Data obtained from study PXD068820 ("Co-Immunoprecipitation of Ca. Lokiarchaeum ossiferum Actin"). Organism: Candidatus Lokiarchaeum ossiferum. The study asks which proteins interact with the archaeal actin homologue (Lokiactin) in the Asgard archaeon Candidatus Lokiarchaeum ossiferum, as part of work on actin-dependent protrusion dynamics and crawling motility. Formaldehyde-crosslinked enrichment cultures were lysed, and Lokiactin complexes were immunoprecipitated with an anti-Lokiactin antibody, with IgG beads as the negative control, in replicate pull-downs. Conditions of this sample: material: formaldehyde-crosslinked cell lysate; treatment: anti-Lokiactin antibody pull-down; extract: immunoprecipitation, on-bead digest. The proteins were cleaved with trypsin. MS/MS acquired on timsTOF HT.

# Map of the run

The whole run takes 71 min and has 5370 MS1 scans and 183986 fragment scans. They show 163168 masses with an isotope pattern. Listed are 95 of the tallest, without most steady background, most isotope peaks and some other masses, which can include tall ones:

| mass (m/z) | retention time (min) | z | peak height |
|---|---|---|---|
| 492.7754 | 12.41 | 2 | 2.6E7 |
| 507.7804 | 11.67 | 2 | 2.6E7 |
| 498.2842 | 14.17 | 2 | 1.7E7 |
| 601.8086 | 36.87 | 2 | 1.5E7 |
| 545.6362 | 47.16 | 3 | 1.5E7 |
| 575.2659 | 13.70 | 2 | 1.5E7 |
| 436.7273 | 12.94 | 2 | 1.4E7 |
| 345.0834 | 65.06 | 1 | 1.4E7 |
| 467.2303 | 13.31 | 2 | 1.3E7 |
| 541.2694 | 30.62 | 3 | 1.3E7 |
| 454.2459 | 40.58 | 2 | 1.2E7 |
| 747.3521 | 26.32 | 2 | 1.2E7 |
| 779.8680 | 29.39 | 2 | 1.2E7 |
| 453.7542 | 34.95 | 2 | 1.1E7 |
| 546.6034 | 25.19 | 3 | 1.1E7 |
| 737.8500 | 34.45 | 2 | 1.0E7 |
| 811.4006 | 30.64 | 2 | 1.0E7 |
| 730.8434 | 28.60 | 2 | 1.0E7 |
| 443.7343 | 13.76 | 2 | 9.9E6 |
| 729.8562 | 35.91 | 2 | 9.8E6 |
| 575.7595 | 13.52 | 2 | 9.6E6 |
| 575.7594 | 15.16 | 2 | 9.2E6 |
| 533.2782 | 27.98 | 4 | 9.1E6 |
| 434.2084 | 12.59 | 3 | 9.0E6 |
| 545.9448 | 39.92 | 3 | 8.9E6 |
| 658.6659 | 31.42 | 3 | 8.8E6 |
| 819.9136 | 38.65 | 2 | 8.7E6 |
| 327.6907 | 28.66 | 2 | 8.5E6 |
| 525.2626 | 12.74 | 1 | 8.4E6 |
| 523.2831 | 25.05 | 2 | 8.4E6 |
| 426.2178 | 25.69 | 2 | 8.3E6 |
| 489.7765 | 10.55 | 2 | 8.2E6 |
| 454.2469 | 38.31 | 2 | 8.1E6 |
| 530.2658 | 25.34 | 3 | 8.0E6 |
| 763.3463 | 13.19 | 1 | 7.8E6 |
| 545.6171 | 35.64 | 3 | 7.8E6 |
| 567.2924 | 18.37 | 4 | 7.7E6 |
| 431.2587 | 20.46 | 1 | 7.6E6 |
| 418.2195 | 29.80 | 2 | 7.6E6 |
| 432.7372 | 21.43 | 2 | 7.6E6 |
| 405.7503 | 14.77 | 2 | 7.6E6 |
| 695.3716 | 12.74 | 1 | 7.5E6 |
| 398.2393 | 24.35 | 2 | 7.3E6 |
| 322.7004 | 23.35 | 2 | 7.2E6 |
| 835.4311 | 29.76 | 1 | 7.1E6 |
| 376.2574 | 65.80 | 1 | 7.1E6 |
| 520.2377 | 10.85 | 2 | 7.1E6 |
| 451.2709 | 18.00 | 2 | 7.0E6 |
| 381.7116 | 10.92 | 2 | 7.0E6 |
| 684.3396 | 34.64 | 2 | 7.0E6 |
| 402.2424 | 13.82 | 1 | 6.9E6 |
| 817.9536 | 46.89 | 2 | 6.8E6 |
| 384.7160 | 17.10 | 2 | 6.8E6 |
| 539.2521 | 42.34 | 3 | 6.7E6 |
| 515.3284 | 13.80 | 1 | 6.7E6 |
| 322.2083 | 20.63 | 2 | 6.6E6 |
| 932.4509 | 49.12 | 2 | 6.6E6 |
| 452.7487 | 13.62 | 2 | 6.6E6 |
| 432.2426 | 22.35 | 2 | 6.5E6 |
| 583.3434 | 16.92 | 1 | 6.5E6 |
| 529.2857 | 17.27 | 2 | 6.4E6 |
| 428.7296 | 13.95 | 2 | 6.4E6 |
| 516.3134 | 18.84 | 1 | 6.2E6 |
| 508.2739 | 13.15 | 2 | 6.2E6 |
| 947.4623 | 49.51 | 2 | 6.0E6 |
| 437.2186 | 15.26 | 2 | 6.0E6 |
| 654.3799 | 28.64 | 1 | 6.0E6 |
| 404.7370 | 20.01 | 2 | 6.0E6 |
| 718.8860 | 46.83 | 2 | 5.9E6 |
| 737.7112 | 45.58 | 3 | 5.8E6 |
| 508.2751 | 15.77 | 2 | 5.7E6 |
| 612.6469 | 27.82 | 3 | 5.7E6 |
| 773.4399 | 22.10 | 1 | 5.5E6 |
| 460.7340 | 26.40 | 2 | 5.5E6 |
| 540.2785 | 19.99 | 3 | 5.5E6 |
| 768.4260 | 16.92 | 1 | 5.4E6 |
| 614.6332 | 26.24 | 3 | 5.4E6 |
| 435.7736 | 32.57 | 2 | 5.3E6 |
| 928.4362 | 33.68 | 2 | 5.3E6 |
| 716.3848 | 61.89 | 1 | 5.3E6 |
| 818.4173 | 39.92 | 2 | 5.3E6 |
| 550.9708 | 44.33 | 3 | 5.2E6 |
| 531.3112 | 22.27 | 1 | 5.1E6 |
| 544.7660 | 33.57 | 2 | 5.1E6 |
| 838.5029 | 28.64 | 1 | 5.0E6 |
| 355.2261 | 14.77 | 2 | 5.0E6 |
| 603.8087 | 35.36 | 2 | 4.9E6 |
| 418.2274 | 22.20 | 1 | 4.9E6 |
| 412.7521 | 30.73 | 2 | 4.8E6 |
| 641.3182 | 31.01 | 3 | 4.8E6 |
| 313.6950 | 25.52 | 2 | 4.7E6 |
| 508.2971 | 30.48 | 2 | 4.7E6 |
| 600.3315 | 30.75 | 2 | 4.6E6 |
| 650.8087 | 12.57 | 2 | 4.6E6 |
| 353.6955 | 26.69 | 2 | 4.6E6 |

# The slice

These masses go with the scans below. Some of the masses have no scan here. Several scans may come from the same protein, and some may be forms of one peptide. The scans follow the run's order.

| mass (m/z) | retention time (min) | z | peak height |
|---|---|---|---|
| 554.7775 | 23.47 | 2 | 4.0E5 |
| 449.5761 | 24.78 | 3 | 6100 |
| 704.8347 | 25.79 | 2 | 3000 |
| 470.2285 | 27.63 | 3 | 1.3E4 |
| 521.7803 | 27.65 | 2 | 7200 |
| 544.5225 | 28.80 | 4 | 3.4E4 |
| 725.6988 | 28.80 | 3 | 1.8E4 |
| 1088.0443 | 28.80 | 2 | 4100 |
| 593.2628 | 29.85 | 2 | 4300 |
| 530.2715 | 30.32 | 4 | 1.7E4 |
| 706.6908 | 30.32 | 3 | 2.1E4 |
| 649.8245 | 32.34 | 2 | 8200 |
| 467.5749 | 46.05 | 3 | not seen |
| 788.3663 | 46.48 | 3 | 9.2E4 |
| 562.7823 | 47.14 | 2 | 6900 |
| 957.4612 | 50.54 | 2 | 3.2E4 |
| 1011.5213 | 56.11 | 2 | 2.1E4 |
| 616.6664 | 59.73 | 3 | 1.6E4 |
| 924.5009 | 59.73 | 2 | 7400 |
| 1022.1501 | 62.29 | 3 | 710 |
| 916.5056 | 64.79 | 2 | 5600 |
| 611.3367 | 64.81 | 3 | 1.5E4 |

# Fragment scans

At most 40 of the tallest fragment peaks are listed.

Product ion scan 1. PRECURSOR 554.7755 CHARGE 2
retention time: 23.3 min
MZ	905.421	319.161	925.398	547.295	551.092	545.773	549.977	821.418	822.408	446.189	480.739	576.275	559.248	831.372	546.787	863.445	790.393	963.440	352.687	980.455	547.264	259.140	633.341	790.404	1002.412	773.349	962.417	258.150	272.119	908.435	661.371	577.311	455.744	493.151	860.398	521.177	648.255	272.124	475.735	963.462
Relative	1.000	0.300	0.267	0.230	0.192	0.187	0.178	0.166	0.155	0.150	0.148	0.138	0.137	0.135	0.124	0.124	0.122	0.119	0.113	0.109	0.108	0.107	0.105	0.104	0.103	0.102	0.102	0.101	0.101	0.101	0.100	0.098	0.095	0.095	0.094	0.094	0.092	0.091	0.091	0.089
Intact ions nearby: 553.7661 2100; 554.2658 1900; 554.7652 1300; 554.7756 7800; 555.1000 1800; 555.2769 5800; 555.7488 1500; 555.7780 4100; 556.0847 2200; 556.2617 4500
Peaks accounted for: 319.161 y3, 821.418 y7, 790.393 b6, 905.421 b7, 480.739 y8-NH3++, 545.773 parent-H2O++
ID: MRPLYEDGK (85%)

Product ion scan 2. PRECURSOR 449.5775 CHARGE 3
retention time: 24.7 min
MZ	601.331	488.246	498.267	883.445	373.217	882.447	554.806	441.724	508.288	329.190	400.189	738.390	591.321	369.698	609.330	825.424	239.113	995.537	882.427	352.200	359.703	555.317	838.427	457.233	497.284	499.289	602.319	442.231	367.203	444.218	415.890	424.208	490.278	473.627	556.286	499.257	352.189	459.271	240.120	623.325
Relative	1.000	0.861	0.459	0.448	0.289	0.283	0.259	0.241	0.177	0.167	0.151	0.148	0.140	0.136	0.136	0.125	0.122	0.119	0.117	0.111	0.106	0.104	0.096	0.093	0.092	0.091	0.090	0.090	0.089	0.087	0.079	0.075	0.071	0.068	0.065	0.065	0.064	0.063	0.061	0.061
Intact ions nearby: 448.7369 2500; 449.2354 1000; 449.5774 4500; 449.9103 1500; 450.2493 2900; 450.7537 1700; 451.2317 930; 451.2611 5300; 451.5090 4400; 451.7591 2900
Peaks accounted for: 373.217 y3, 488.246 y4, 601.331 y5, 738.390 y6, 369.698 y6++, 825.424 y7, 882.447 y8, 441.724 y8++, 995.537 y9, 498.267 y9++, 554.806 y10++, 239.113 b2, 352.200 b3, 609.330 b6, 591.321 b6-H2O
ID: THIIGSHIDTPR (99%)

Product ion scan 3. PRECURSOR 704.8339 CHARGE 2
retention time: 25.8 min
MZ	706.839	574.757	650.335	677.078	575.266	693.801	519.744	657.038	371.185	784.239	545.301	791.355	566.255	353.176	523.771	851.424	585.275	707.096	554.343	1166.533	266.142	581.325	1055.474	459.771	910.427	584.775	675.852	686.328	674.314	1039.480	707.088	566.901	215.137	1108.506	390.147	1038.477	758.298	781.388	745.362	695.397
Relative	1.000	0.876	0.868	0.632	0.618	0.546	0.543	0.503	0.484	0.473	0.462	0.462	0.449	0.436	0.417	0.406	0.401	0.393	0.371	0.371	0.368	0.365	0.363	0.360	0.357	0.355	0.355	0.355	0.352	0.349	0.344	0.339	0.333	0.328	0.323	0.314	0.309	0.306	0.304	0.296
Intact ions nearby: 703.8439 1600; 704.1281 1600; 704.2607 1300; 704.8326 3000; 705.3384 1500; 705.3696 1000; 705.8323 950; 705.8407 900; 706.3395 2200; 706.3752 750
Peaks accounted for: 650.335 y6, 781.388 y7, 910.427 y8, 1038.477 y9, 519.744 y9++, 1166.533 y10, 371.185 b3, 545.301 y5-H2O, 574.757 y10-H2O++, 575.266 y10-NH3++, 353.176 b3-H2O, 215.137 a2, 1039.480 y9 isotope
ID: EIQQEMSTSEVK (90%)

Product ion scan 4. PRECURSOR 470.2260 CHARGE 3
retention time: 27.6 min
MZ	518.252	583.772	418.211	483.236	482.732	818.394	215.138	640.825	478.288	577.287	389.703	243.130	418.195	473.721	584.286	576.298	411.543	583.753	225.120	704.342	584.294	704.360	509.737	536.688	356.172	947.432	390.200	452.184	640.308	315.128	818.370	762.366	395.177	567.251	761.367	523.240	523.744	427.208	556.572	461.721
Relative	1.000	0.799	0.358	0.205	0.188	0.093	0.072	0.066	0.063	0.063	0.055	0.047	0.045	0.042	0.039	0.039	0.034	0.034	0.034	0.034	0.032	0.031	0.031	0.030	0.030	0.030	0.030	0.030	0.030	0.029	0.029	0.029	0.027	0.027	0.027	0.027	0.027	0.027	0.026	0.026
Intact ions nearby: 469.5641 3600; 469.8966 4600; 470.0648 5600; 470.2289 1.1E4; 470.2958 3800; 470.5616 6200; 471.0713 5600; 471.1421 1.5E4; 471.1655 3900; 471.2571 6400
Peaks accounted for: 583.772 y10++, 640.308 y11++, 427.208 y11+++, 243.130 b2, 947.432 b8, 225.120 b2-H2O, 215.138 a2
ID: EIQQEMSTSEVK (65%)

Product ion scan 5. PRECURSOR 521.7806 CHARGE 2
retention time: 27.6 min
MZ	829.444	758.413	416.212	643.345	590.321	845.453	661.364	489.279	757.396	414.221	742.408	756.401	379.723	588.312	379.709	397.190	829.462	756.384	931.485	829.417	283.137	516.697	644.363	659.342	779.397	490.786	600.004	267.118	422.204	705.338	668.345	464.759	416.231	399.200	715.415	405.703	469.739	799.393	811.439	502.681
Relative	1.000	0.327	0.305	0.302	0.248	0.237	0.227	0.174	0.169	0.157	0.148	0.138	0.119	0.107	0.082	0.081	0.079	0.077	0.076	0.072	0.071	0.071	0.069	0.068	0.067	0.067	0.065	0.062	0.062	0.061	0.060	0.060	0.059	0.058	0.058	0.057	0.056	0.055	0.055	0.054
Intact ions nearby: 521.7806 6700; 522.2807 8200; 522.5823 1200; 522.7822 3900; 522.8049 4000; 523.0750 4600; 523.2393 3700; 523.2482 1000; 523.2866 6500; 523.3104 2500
Peaks accounted for: 416.212 y4, 643.345 y6, 742.408 y7, 829.444 y8, 464.759 y9++, 811.439 y8-H2O, 283.137 b3-H2O
ID: NVSVLNPGDK (99%)

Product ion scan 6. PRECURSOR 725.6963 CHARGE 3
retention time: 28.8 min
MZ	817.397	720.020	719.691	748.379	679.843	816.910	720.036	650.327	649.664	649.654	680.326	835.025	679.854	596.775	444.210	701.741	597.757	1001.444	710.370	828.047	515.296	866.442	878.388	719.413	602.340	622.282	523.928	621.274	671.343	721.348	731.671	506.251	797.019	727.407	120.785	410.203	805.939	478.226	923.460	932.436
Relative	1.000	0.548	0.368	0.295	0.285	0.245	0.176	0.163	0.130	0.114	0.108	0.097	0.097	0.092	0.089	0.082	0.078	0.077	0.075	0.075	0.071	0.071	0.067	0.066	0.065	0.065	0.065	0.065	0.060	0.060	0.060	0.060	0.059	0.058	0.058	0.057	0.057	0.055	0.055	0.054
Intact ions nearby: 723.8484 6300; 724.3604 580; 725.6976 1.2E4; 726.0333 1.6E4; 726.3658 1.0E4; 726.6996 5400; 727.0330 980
Peaks accounted for: 621.274 y6, 817.397 y8, 506.251 y10++, 748.379 y16++, 816.910 y17++, 866.442 y18++, 923.460 y19++, 444.210 b4, 680.326 b6, 679.843 b14++, 671.343 b14-NH3++, 719.691 parent-H2O+++, 720.020 parent-NH3+++
ID: EVTNVHGSGIGLGHPVGC(cam)TGAR (90%)

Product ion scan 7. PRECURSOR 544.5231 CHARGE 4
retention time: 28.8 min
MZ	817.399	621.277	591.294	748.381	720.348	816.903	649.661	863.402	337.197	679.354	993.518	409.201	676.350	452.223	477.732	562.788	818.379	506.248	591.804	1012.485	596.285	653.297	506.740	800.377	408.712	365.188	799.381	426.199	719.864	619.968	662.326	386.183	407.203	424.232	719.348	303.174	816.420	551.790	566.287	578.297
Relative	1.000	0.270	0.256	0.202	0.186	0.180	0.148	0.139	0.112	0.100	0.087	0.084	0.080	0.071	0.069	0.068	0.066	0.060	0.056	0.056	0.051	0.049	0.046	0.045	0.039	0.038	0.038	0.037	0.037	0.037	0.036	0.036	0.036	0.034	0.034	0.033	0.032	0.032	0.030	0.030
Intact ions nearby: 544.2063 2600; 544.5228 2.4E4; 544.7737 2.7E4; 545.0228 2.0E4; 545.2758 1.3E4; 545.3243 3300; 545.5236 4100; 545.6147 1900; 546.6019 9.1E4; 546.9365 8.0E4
Same neutral mass as scan 6, at another charge and at about the same time. Shared peaks include scan 6's y6, y8, y10++, y16++ and y17++.
Peaks accounted for: 303.174 y3, 621.277 y6, 720.348 y7, 817.399 y8, 409.201 y8++, 477.732 y9++, 506.248 y10++, 562.788 y11++, 591.294 y12++, 676.350 y14++, 719.864 y15++, 748.381 y16++, 816.903 y17++, 649.661 y20+++, 799.381 y8-H2O, 800.377 y8-NH3, 426.199 b4-H2O, 662.326 b6-H2O, 719.348 b7-H2O, 863.402 b9-H2O, 452.223 int TNVH
ID: EVTNVHGSGIGLGHPVGC(cam)TGAR (99%)

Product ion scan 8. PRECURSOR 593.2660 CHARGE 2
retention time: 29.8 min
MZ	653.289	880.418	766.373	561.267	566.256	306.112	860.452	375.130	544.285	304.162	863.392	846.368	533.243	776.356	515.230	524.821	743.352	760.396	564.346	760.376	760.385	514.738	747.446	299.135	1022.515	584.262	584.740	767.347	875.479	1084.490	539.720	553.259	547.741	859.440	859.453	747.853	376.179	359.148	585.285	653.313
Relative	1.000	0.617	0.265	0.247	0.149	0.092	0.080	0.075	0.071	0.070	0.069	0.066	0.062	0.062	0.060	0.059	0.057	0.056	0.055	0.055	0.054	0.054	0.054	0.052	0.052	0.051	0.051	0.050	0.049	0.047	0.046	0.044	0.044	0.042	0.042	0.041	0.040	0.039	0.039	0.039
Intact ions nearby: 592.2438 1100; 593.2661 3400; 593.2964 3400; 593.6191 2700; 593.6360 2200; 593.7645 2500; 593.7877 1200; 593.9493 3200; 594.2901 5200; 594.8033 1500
Peaks accounted for: 304.162 y2, 566.256 y4, 653.289 y5, 766.373 y6, 880.418 y7, 306.112 b3, 533.243 b5, 863.392 y7-NH3, 515.230 b5-H2O, 561.267 parent-CH4SO++, 584.262 parent-H2O++
ID: TGM(ox)NLSDFER (99%)

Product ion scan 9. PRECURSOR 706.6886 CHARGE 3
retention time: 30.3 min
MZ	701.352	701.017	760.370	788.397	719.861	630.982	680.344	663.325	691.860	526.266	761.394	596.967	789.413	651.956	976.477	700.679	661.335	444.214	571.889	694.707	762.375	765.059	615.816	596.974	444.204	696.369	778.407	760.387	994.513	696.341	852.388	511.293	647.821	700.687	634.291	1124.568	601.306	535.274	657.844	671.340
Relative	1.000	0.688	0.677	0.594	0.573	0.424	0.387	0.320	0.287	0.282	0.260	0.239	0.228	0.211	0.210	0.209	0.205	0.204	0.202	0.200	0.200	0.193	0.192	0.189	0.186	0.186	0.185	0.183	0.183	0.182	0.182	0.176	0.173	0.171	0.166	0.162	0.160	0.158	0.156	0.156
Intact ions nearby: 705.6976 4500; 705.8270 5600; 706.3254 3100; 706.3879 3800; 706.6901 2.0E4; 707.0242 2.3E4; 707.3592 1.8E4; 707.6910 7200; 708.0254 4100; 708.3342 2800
Against scan 7, the neutral mass is about 57.02 Da lighter. Moved by the same mass, divided by the ion's charge: that scan's y7 to 663.325, y8 to 760.370, y16++ to 719.861, y17++ to 788.397.
Peaks accounted for: 663.325 y7, 760.370 y8, 1124.568 y12, 719.861 y16++, 788.397 y17++, 596.974 y19+++, 444.214 b4, 680.344 b6, 994.513 b10, 526.266 b11++, 976.477 b10-H2O, 671.340 b14-NH3++, 700.687 parent-H2O+++, 701.017 parent-NH3+++, 701.352 parent-NH3+++ isotope
ID: EVTNVHGSGIGLGHPVGCTGAR (90%)

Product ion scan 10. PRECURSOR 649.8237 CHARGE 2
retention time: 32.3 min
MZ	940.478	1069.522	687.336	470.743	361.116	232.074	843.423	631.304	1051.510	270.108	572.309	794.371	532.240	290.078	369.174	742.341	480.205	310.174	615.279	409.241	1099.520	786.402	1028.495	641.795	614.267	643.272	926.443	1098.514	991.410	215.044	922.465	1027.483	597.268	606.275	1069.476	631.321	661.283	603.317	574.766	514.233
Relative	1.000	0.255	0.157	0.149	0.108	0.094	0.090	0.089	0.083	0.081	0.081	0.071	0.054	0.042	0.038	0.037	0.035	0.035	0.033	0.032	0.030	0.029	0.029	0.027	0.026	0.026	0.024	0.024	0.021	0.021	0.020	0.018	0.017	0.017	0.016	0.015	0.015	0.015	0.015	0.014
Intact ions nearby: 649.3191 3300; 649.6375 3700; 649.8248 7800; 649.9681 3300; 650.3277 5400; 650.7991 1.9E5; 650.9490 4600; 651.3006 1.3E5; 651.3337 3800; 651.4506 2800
Peaks accounted for: 926.443 y8, 1027.483 y9, 1098.514 y10, 794.371 b8, 1099.520 y10 isotope
ID: SIATGYNSNIMK (90%)
Likely interfering peptide: AC(cam)EPGVDYVYK (2+, m/z 650.80): 232.074 b2, 310.174 y2, 361.116 b3, 572.309 y4, 687.336 y5, 786.402 y6, 843.423 y7, 940.478 y8, 1069.522 y9

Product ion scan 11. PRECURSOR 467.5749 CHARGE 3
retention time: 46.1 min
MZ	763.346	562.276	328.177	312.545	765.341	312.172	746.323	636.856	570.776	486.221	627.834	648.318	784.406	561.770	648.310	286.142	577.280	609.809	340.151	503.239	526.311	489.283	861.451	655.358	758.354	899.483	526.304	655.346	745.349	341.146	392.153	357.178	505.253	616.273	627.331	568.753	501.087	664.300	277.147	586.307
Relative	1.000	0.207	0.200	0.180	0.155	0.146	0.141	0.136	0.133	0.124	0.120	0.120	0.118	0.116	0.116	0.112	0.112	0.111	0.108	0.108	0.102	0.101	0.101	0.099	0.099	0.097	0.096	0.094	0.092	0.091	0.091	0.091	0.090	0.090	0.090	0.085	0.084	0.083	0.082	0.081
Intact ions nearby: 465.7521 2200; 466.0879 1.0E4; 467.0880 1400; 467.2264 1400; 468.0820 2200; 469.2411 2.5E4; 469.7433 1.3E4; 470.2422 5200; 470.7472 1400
Peaks accounted for: 312.172 y2, 526.311 y4, 655.346 y5, 328.177 y5++, 784.406 y6, 570.776 y9++, 627.331 y10++, 561.770 y9-H2O++, 562.276 y9-NH3++, 627.834 y10++ isotope
ID: FLQDLEELTHR (99%)

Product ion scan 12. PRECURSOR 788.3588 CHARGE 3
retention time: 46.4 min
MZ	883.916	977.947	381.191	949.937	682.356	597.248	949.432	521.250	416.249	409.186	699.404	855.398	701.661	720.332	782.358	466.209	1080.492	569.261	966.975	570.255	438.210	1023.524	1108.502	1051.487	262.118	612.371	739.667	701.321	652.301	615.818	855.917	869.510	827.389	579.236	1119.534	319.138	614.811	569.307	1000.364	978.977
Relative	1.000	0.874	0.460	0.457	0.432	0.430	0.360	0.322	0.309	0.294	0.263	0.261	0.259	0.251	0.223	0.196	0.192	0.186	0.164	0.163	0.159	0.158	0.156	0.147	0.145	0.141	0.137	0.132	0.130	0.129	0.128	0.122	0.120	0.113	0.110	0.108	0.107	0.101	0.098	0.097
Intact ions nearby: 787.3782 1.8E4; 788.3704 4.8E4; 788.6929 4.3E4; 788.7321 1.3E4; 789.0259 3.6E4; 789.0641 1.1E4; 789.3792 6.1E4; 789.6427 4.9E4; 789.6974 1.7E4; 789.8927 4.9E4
Peaks accounted for: 416.249 y4, 612.371 y6, 699.404 y7, 869.510 y9, 569.307 y11++, 682.356 y13++, 855.398 y16++, 883.916 y17++, 949.432 y18++, 977.947 y19++, 1051.487 y20++, 701.321 y20+++, 720.332 y21+++, 1108.502 y22++, 262.118 b3, 409.186 b4, 466.209 b5, 597.248 b6, 1000.364 b10, 579.236 b6-H2O, 381.191 a4, 782.358 parent-H2O+++, 319.138 int GGFG, 701.661 y20+++ isotope, 949.937 y18++ isotope
ID: FGGFGMGGC(cam)EPEHMGLSPVPATK (99%)

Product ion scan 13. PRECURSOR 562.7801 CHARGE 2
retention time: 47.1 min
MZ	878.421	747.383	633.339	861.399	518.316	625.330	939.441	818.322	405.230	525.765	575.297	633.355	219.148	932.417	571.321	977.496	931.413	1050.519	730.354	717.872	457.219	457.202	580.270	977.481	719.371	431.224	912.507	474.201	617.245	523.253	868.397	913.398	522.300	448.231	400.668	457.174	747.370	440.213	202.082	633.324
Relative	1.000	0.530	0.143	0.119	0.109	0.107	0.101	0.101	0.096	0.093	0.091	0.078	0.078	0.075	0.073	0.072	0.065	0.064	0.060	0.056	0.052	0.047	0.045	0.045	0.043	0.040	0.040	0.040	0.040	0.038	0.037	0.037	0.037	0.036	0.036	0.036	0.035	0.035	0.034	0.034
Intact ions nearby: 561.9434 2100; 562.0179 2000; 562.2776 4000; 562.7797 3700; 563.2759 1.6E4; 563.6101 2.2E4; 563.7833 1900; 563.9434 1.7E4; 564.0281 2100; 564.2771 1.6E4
Peaks accounted for: 405.230 y3, 518.316 y4, 633.339 y5, 747.383 y6, 878.421 y7, 977.496 y8, 730.354 y6-NH3, 861.399 y7-NH3, 219.148 a2, 474.201 int MNDL
ID: FVMNDLMVR (99%)

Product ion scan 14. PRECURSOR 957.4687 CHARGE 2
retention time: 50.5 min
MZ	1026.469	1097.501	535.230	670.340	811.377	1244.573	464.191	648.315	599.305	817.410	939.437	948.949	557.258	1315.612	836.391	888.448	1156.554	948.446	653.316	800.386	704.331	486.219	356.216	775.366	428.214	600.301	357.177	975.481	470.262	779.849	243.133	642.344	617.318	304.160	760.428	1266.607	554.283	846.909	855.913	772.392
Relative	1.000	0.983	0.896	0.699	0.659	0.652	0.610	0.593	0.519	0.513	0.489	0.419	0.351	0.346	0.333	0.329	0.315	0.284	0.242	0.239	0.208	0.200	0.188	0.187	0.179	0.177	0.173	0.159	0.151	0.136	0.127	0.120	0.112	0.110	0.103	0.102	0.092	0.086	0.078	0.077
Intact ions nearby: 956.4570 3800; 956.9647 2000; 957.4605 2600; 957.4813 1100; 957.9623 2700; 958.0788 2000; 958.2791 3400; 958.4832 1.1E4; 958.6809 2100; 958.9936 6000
Peaks accounted for: 304.160 y2, 464.191 y3, 535.230 y4, 648.315 y5, 811.377 y6, 939.437 y7, 1026.469 y8, 1097.501 y9, 1244.573 y10, 1315.612 y11, 779.849 y13++, 836.391 y14++, 243.133 b2, 356.216 b3, 470.262 b4, 599.305 b5, 670.340 b6, 817.410 b7, 888.448 b8, 975.481 b9, 1266.607 b11, 653.316 b6-NH3, 800.386 b7-NH3, 642.344 a6, 948.446 parent-H2O++, 948.949 parent-NH3++, 357.177 int EIN, 428.214 int INEA, 486.219 int EINE
ID: IEINEAFASQYLAC(cam)ER (90%)

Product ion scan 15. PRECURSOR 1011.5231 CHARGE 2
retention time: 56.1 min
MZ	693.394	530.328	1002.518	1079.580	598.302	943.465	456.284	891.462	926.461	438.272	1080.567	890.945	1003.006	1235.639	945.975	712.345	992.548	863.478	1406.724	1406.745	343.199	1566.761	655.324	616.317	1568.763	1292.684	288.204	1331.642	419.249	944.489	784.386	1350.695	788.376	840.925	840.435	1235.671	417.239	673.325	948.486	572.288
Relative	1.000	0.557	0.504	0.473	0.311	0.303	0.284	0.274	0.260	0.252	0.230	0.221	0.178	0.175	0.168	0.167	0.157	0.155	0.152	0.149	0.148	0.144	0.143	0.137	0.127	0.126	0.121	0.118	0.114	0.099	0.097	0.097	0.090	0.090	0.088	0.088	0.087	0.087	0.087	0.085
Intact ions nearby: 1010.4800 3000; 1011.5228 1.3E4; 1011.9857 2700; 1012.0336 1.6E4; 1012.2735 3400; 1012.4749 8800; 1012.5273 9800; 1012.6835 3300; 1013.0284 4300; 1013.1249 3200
Peaks accounted for: 288.204 y2, 417.239 y3, 530.328 y4, 693.394 y5, 992.548 y8, 1079.580 y9, 1235.671 y11, 1292.684 y12, 1406.724 y14, 1566.761 y15, 840.435 y16++, 890.945 y17++, 926.461 y18++, 343.199 b4, 456.284 b5, 616.317 b6, 673.325 b7, 943.465 b11, 945.975 b19++, 438.272 b5-H2O, 598.302 b6-H2O, 655.324 b7-H2O, 712.345 b8-H2O, 1002.518 parent-H2O++, 1003.006 parent-NH3++
ID: GLATLC(cam)GGGGVSEAVYLERL (99%)

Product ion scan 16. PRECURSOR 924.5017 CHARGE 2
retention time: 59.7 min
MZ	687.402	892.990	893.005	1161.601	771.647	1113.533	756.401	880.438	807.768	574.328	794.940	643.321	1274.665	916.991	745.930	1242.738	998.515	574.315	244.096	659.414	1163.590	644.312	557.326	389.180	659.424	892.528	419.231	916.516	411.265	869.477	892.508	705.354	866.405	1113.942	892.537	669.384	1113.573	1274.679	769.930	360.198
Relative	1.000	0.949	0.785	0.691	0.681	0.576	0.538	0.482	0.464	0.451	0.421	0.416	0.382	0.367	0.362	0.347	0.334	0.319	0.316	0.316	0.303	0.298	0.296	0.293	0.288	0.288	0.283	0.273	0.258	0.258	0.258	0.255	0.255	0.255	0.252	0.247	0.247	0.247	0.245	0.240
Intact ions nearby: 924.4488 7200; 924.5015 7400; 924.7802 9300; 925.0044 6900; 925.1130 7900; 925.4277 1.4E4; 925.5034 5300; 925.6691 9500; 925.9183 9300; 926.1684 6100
Peaks accounted for: 419.231 y4, 643.321 y6, 756.401 y7, 869.477 y8, 998.515 y9, 1161.601 y10, 1274.679 y11, 360.198 b3, 574.328 b5, 687.402 b6, 659.414 a6, 892.508 parent-CH4SO++
ID: IM(ox)VTLLYELIHSGNTK (99%)

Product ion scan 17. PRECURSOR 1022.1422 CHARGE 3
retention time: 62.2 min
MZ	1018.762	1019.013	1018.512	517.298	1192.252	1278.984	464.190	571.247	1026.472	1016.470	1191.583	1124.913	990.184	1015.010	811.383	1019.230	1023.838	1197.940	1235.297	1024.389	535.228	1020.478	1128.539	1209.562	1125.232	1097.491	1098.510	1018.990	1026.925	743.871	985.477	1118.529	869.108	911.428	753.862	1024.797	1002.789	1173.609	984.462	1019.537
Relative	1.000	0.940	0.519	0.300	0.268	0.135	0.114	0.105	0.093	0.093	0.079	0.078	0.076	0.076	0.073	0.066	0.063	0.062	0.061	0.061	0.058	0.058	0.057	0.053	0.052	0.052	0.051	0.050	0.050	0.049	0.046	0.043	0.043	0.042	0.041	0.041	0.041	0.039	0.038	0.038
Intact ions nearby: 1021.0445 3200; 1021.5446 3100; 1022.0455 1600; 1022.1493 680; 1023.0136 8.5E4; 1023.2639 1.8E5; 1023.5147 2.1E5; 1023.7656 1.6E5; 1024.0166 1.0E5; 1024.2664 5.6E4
Compared with scan 14, the neutral mass is about 1150.48 Da heavier. Recurring here: that scan's y3, y4, y6, y8 and y9.
Peaks accounted for: 464.190 y3, 535.228 y4, 811.383 y6, 1026.472 y8, 1097.491 y9, 753.862 b13++, 984.462 b17++, 1118.529 b20-H2O++, 1016.470 parent-NH3+++
ID: TGMNLSDFERIEINEAFASQYLAC(cam)ER (60%)

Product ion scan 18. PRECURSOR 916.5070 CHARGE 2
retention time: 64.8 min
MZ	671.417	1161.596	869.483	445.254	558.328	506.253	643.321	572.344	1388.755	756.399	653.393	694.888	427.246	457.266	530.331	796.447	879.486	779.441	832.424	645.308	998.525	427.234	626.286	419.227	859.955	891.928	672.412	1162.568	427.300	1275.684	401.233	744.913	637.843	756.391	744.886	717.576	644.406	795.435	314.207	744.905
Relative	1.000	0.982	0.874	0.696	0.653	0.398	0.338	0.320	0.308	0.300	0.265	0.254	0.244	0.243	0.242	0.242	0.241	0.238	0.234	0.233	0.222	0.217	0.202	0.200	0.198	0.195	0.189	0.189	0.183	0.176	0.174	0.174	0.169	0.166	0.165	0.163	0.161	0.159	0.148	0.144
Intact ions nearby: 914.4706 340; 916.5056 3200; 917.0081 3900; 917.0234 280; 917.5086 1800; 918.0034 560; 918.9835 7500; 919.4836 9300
Compared with scan 16, the neutral mass is about 15.99 Da lighter. Recurring here: scan 16's y4, y6, y7, y8, y9 and y10. Moved by the same mass: scan 16's b5 to 558.328, b6 to 671.417.
Peaks accounted for: 419.227 y4, 506.253 y5, 643.321 y6, 756.399 y7, 869.483 y8, 998.525 y9, 1161.596 y10, 637.843 y11++, 744.905 y13++, 859.955 y15++, 445.254 b4, 558.328 b5, 671.417 b6, 626.286 y6-NH3, 427.234 b4-H2O, 653.393 b6-H2O, 314.207 int VTL
ID: IMVTLLYELIHSGNTK (99%)

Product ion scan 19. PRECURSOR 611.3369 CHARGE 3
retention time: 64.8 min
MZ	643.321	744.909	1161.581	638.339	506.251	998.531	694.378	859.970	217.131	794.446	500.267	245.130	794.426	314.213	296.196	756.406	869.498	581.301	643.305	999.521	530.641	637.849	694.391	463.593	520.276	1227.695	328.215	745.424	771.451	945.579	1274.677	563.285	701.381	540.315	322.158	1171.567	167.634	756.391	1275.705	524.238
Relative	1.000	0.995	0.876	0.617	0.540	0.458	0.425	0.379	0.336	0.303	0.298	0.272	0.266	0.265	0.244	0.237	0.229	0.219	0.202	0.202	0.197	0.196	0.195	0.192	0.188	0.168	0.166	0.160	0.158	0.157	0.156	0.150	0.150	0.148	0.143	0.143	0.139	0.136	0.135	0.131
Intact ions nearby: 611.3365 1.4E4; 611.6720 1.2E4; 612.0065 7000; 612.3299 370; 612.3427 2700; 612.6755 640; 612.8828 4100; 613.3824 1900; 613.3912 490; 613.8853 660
Same neutral mass as scan 18, in a different charge state and at about the same time. Recurring here: that scan's y6, y7, y8, y9, y10, y11++, y13++ and y15++.
Peaks accounted for: 506.251 y5, 643.321 y6, 322.158 y6++, 756.406 y7, 869.498 y8, 998.531 y9, 1161.581 y10, 581.301 y10++, 1274.677 y11, 637.849 y11++, 694.378 y12++, 744.909 y13++, 794.446 y14++, 859.970 y15++, 245.130 b2, 540.315 b5-H2O
ID: IMVTLLYELIHSGNTK (99%)

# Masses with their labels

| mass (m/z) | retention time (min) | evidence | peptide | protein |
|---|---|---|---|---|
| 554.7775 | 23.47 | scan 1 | MRPLYEDGK | M18 family aminopeptidase 1 (A0ABY6HTI5) |
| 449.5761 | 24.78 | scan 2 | THIIGSHIDTPR | M18 family aminopeptidase 1 (A0ABY6HTI5) |
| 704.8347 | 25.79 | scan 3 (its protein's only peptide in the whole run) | EIQQEMSTSEVK | GTP 3',8-cyclase (A0ABY6I0F2) (rests on one peptide) |
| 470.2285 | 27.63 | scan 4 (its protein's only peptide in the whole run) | EIQQEMSTSEVK (uncertain) | GTP 3',8-cyclase (A0ABY6I0F2), if the peptide is right (rests on one peptide) |
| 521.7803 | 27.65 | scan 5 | NVSVLNPGDK | M18 family aminopeptidase 1 (A0ABY6HTI5) |
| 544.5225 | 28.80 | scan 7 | EVTNVHGSGIGLGHPVGC(cam)TGAR | 3-ketoacyl-CoA thiolase (A0ABY6HP46) |
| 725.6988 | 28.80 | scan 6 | EVTNVHGSGIGLGHPVGC(cam)TGAR | 3-ketoacyl-CoA thiolase (A0ABY6HP46) |
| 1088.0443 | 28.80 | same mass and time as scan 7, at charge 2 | EVTNVHGSGIGLGHPVGC(cam)TGAR | 3-ketoacyl-CoA thiolase (A0ABY6HP46) |
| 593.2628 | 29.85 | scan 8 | TGM(ox)NLSDFER | 3-ketoacyl-CoA thiolase (A0ABY6HP46) |
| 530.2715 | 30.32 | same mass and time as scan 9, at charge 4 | EVTNVHGSGIGLGHPVGCTGAR | 3-ketoacyl-CoA thiolase (A0ABY6HP46) |
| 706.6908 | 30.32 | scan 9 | EVTNVHGSGIGLGHPVGCTGAR | 3-ketoacyl-CoA thiolase (A0ABY6HP46) |
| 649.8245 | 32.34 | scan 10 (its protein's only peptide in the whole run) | SIATGYNSNIMK | DUF4013 domain-containing protein (A0ABY6HYK0) (rests on one peptide) |
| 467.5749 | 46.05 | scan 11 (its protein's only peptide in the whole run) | FLQDLEELTHR | Disease resistance R13L4/SHOC-2-like LRR domain-containing protein (A0ABY6HKN5) (rests on one peptide) |
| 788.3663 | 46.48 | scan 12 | FGGFGMGGC(cam)EPEHMGLSPVPATK | 3-ketoacyl-CoA thiolase (A0ABY6HP46) |
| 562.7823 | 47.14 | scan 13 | FVMNDLMVR | M18 family aminopeptidase 1 (A0ABY6HTI5) |
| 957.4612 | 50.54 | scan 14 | IEINEAFASQYLAC(cam)ER | 3-ketoacyl-CoA thiolase (A0ABY6HP46) |
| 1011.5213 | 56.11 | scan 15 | GLATLC(cam)GGGGVSEAVYLERL | 3-ketoacyl-CoA thiolase (A0ABY6HP46) |
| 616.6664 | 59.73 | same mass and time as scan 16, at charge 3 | IM(ox)VTLLYELIHSGNTK | 3-ketoacyl-CoA thiolase (A0ABY6HP46) |
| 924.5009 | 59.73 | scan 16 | IM(ox)VTLLYELIHSGNTK | 3-ketoacyl-CoA thiolase (A0ABY6HP46) |
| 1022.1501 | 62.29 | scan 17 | TGMNLSDFERIEINEAFASQYLAC(cam)ER (uncertain) | 3-ketoacyl-CoA thiolase (A0ABY6HP46), if the peptide is right |
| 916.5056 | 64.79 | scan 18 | IMVTLLYELIHSGNTK | 3-ketoacyl-CoA thiolase (A0ABY6HP46) |
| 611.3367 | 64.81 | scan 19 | IMVTLLYELIHSGNTK | 3-ketoacyl-CoA thiolase (A0ABY6HP46) |

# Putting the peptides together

- Scans 1, 2, 5 and 13: 4 peptides of M18 family aminopeptidase 1 (NEF87_002467, A0ABY6HTI5). These scans cover residues 83-92, 116-127, 132-140 and 336-344 of its 492 residues.
- Scans 6, 7, 8, 9, 12, 14, 15, 16, 18 and 19: 6 peptides of 3-ketoacyl-CoA thiolase (NEF87_001581, A0ABY6HP46). These scans cover residues 361-383, 389-414 and 421-478 of its 478 residues. Scan 17 may belong here too.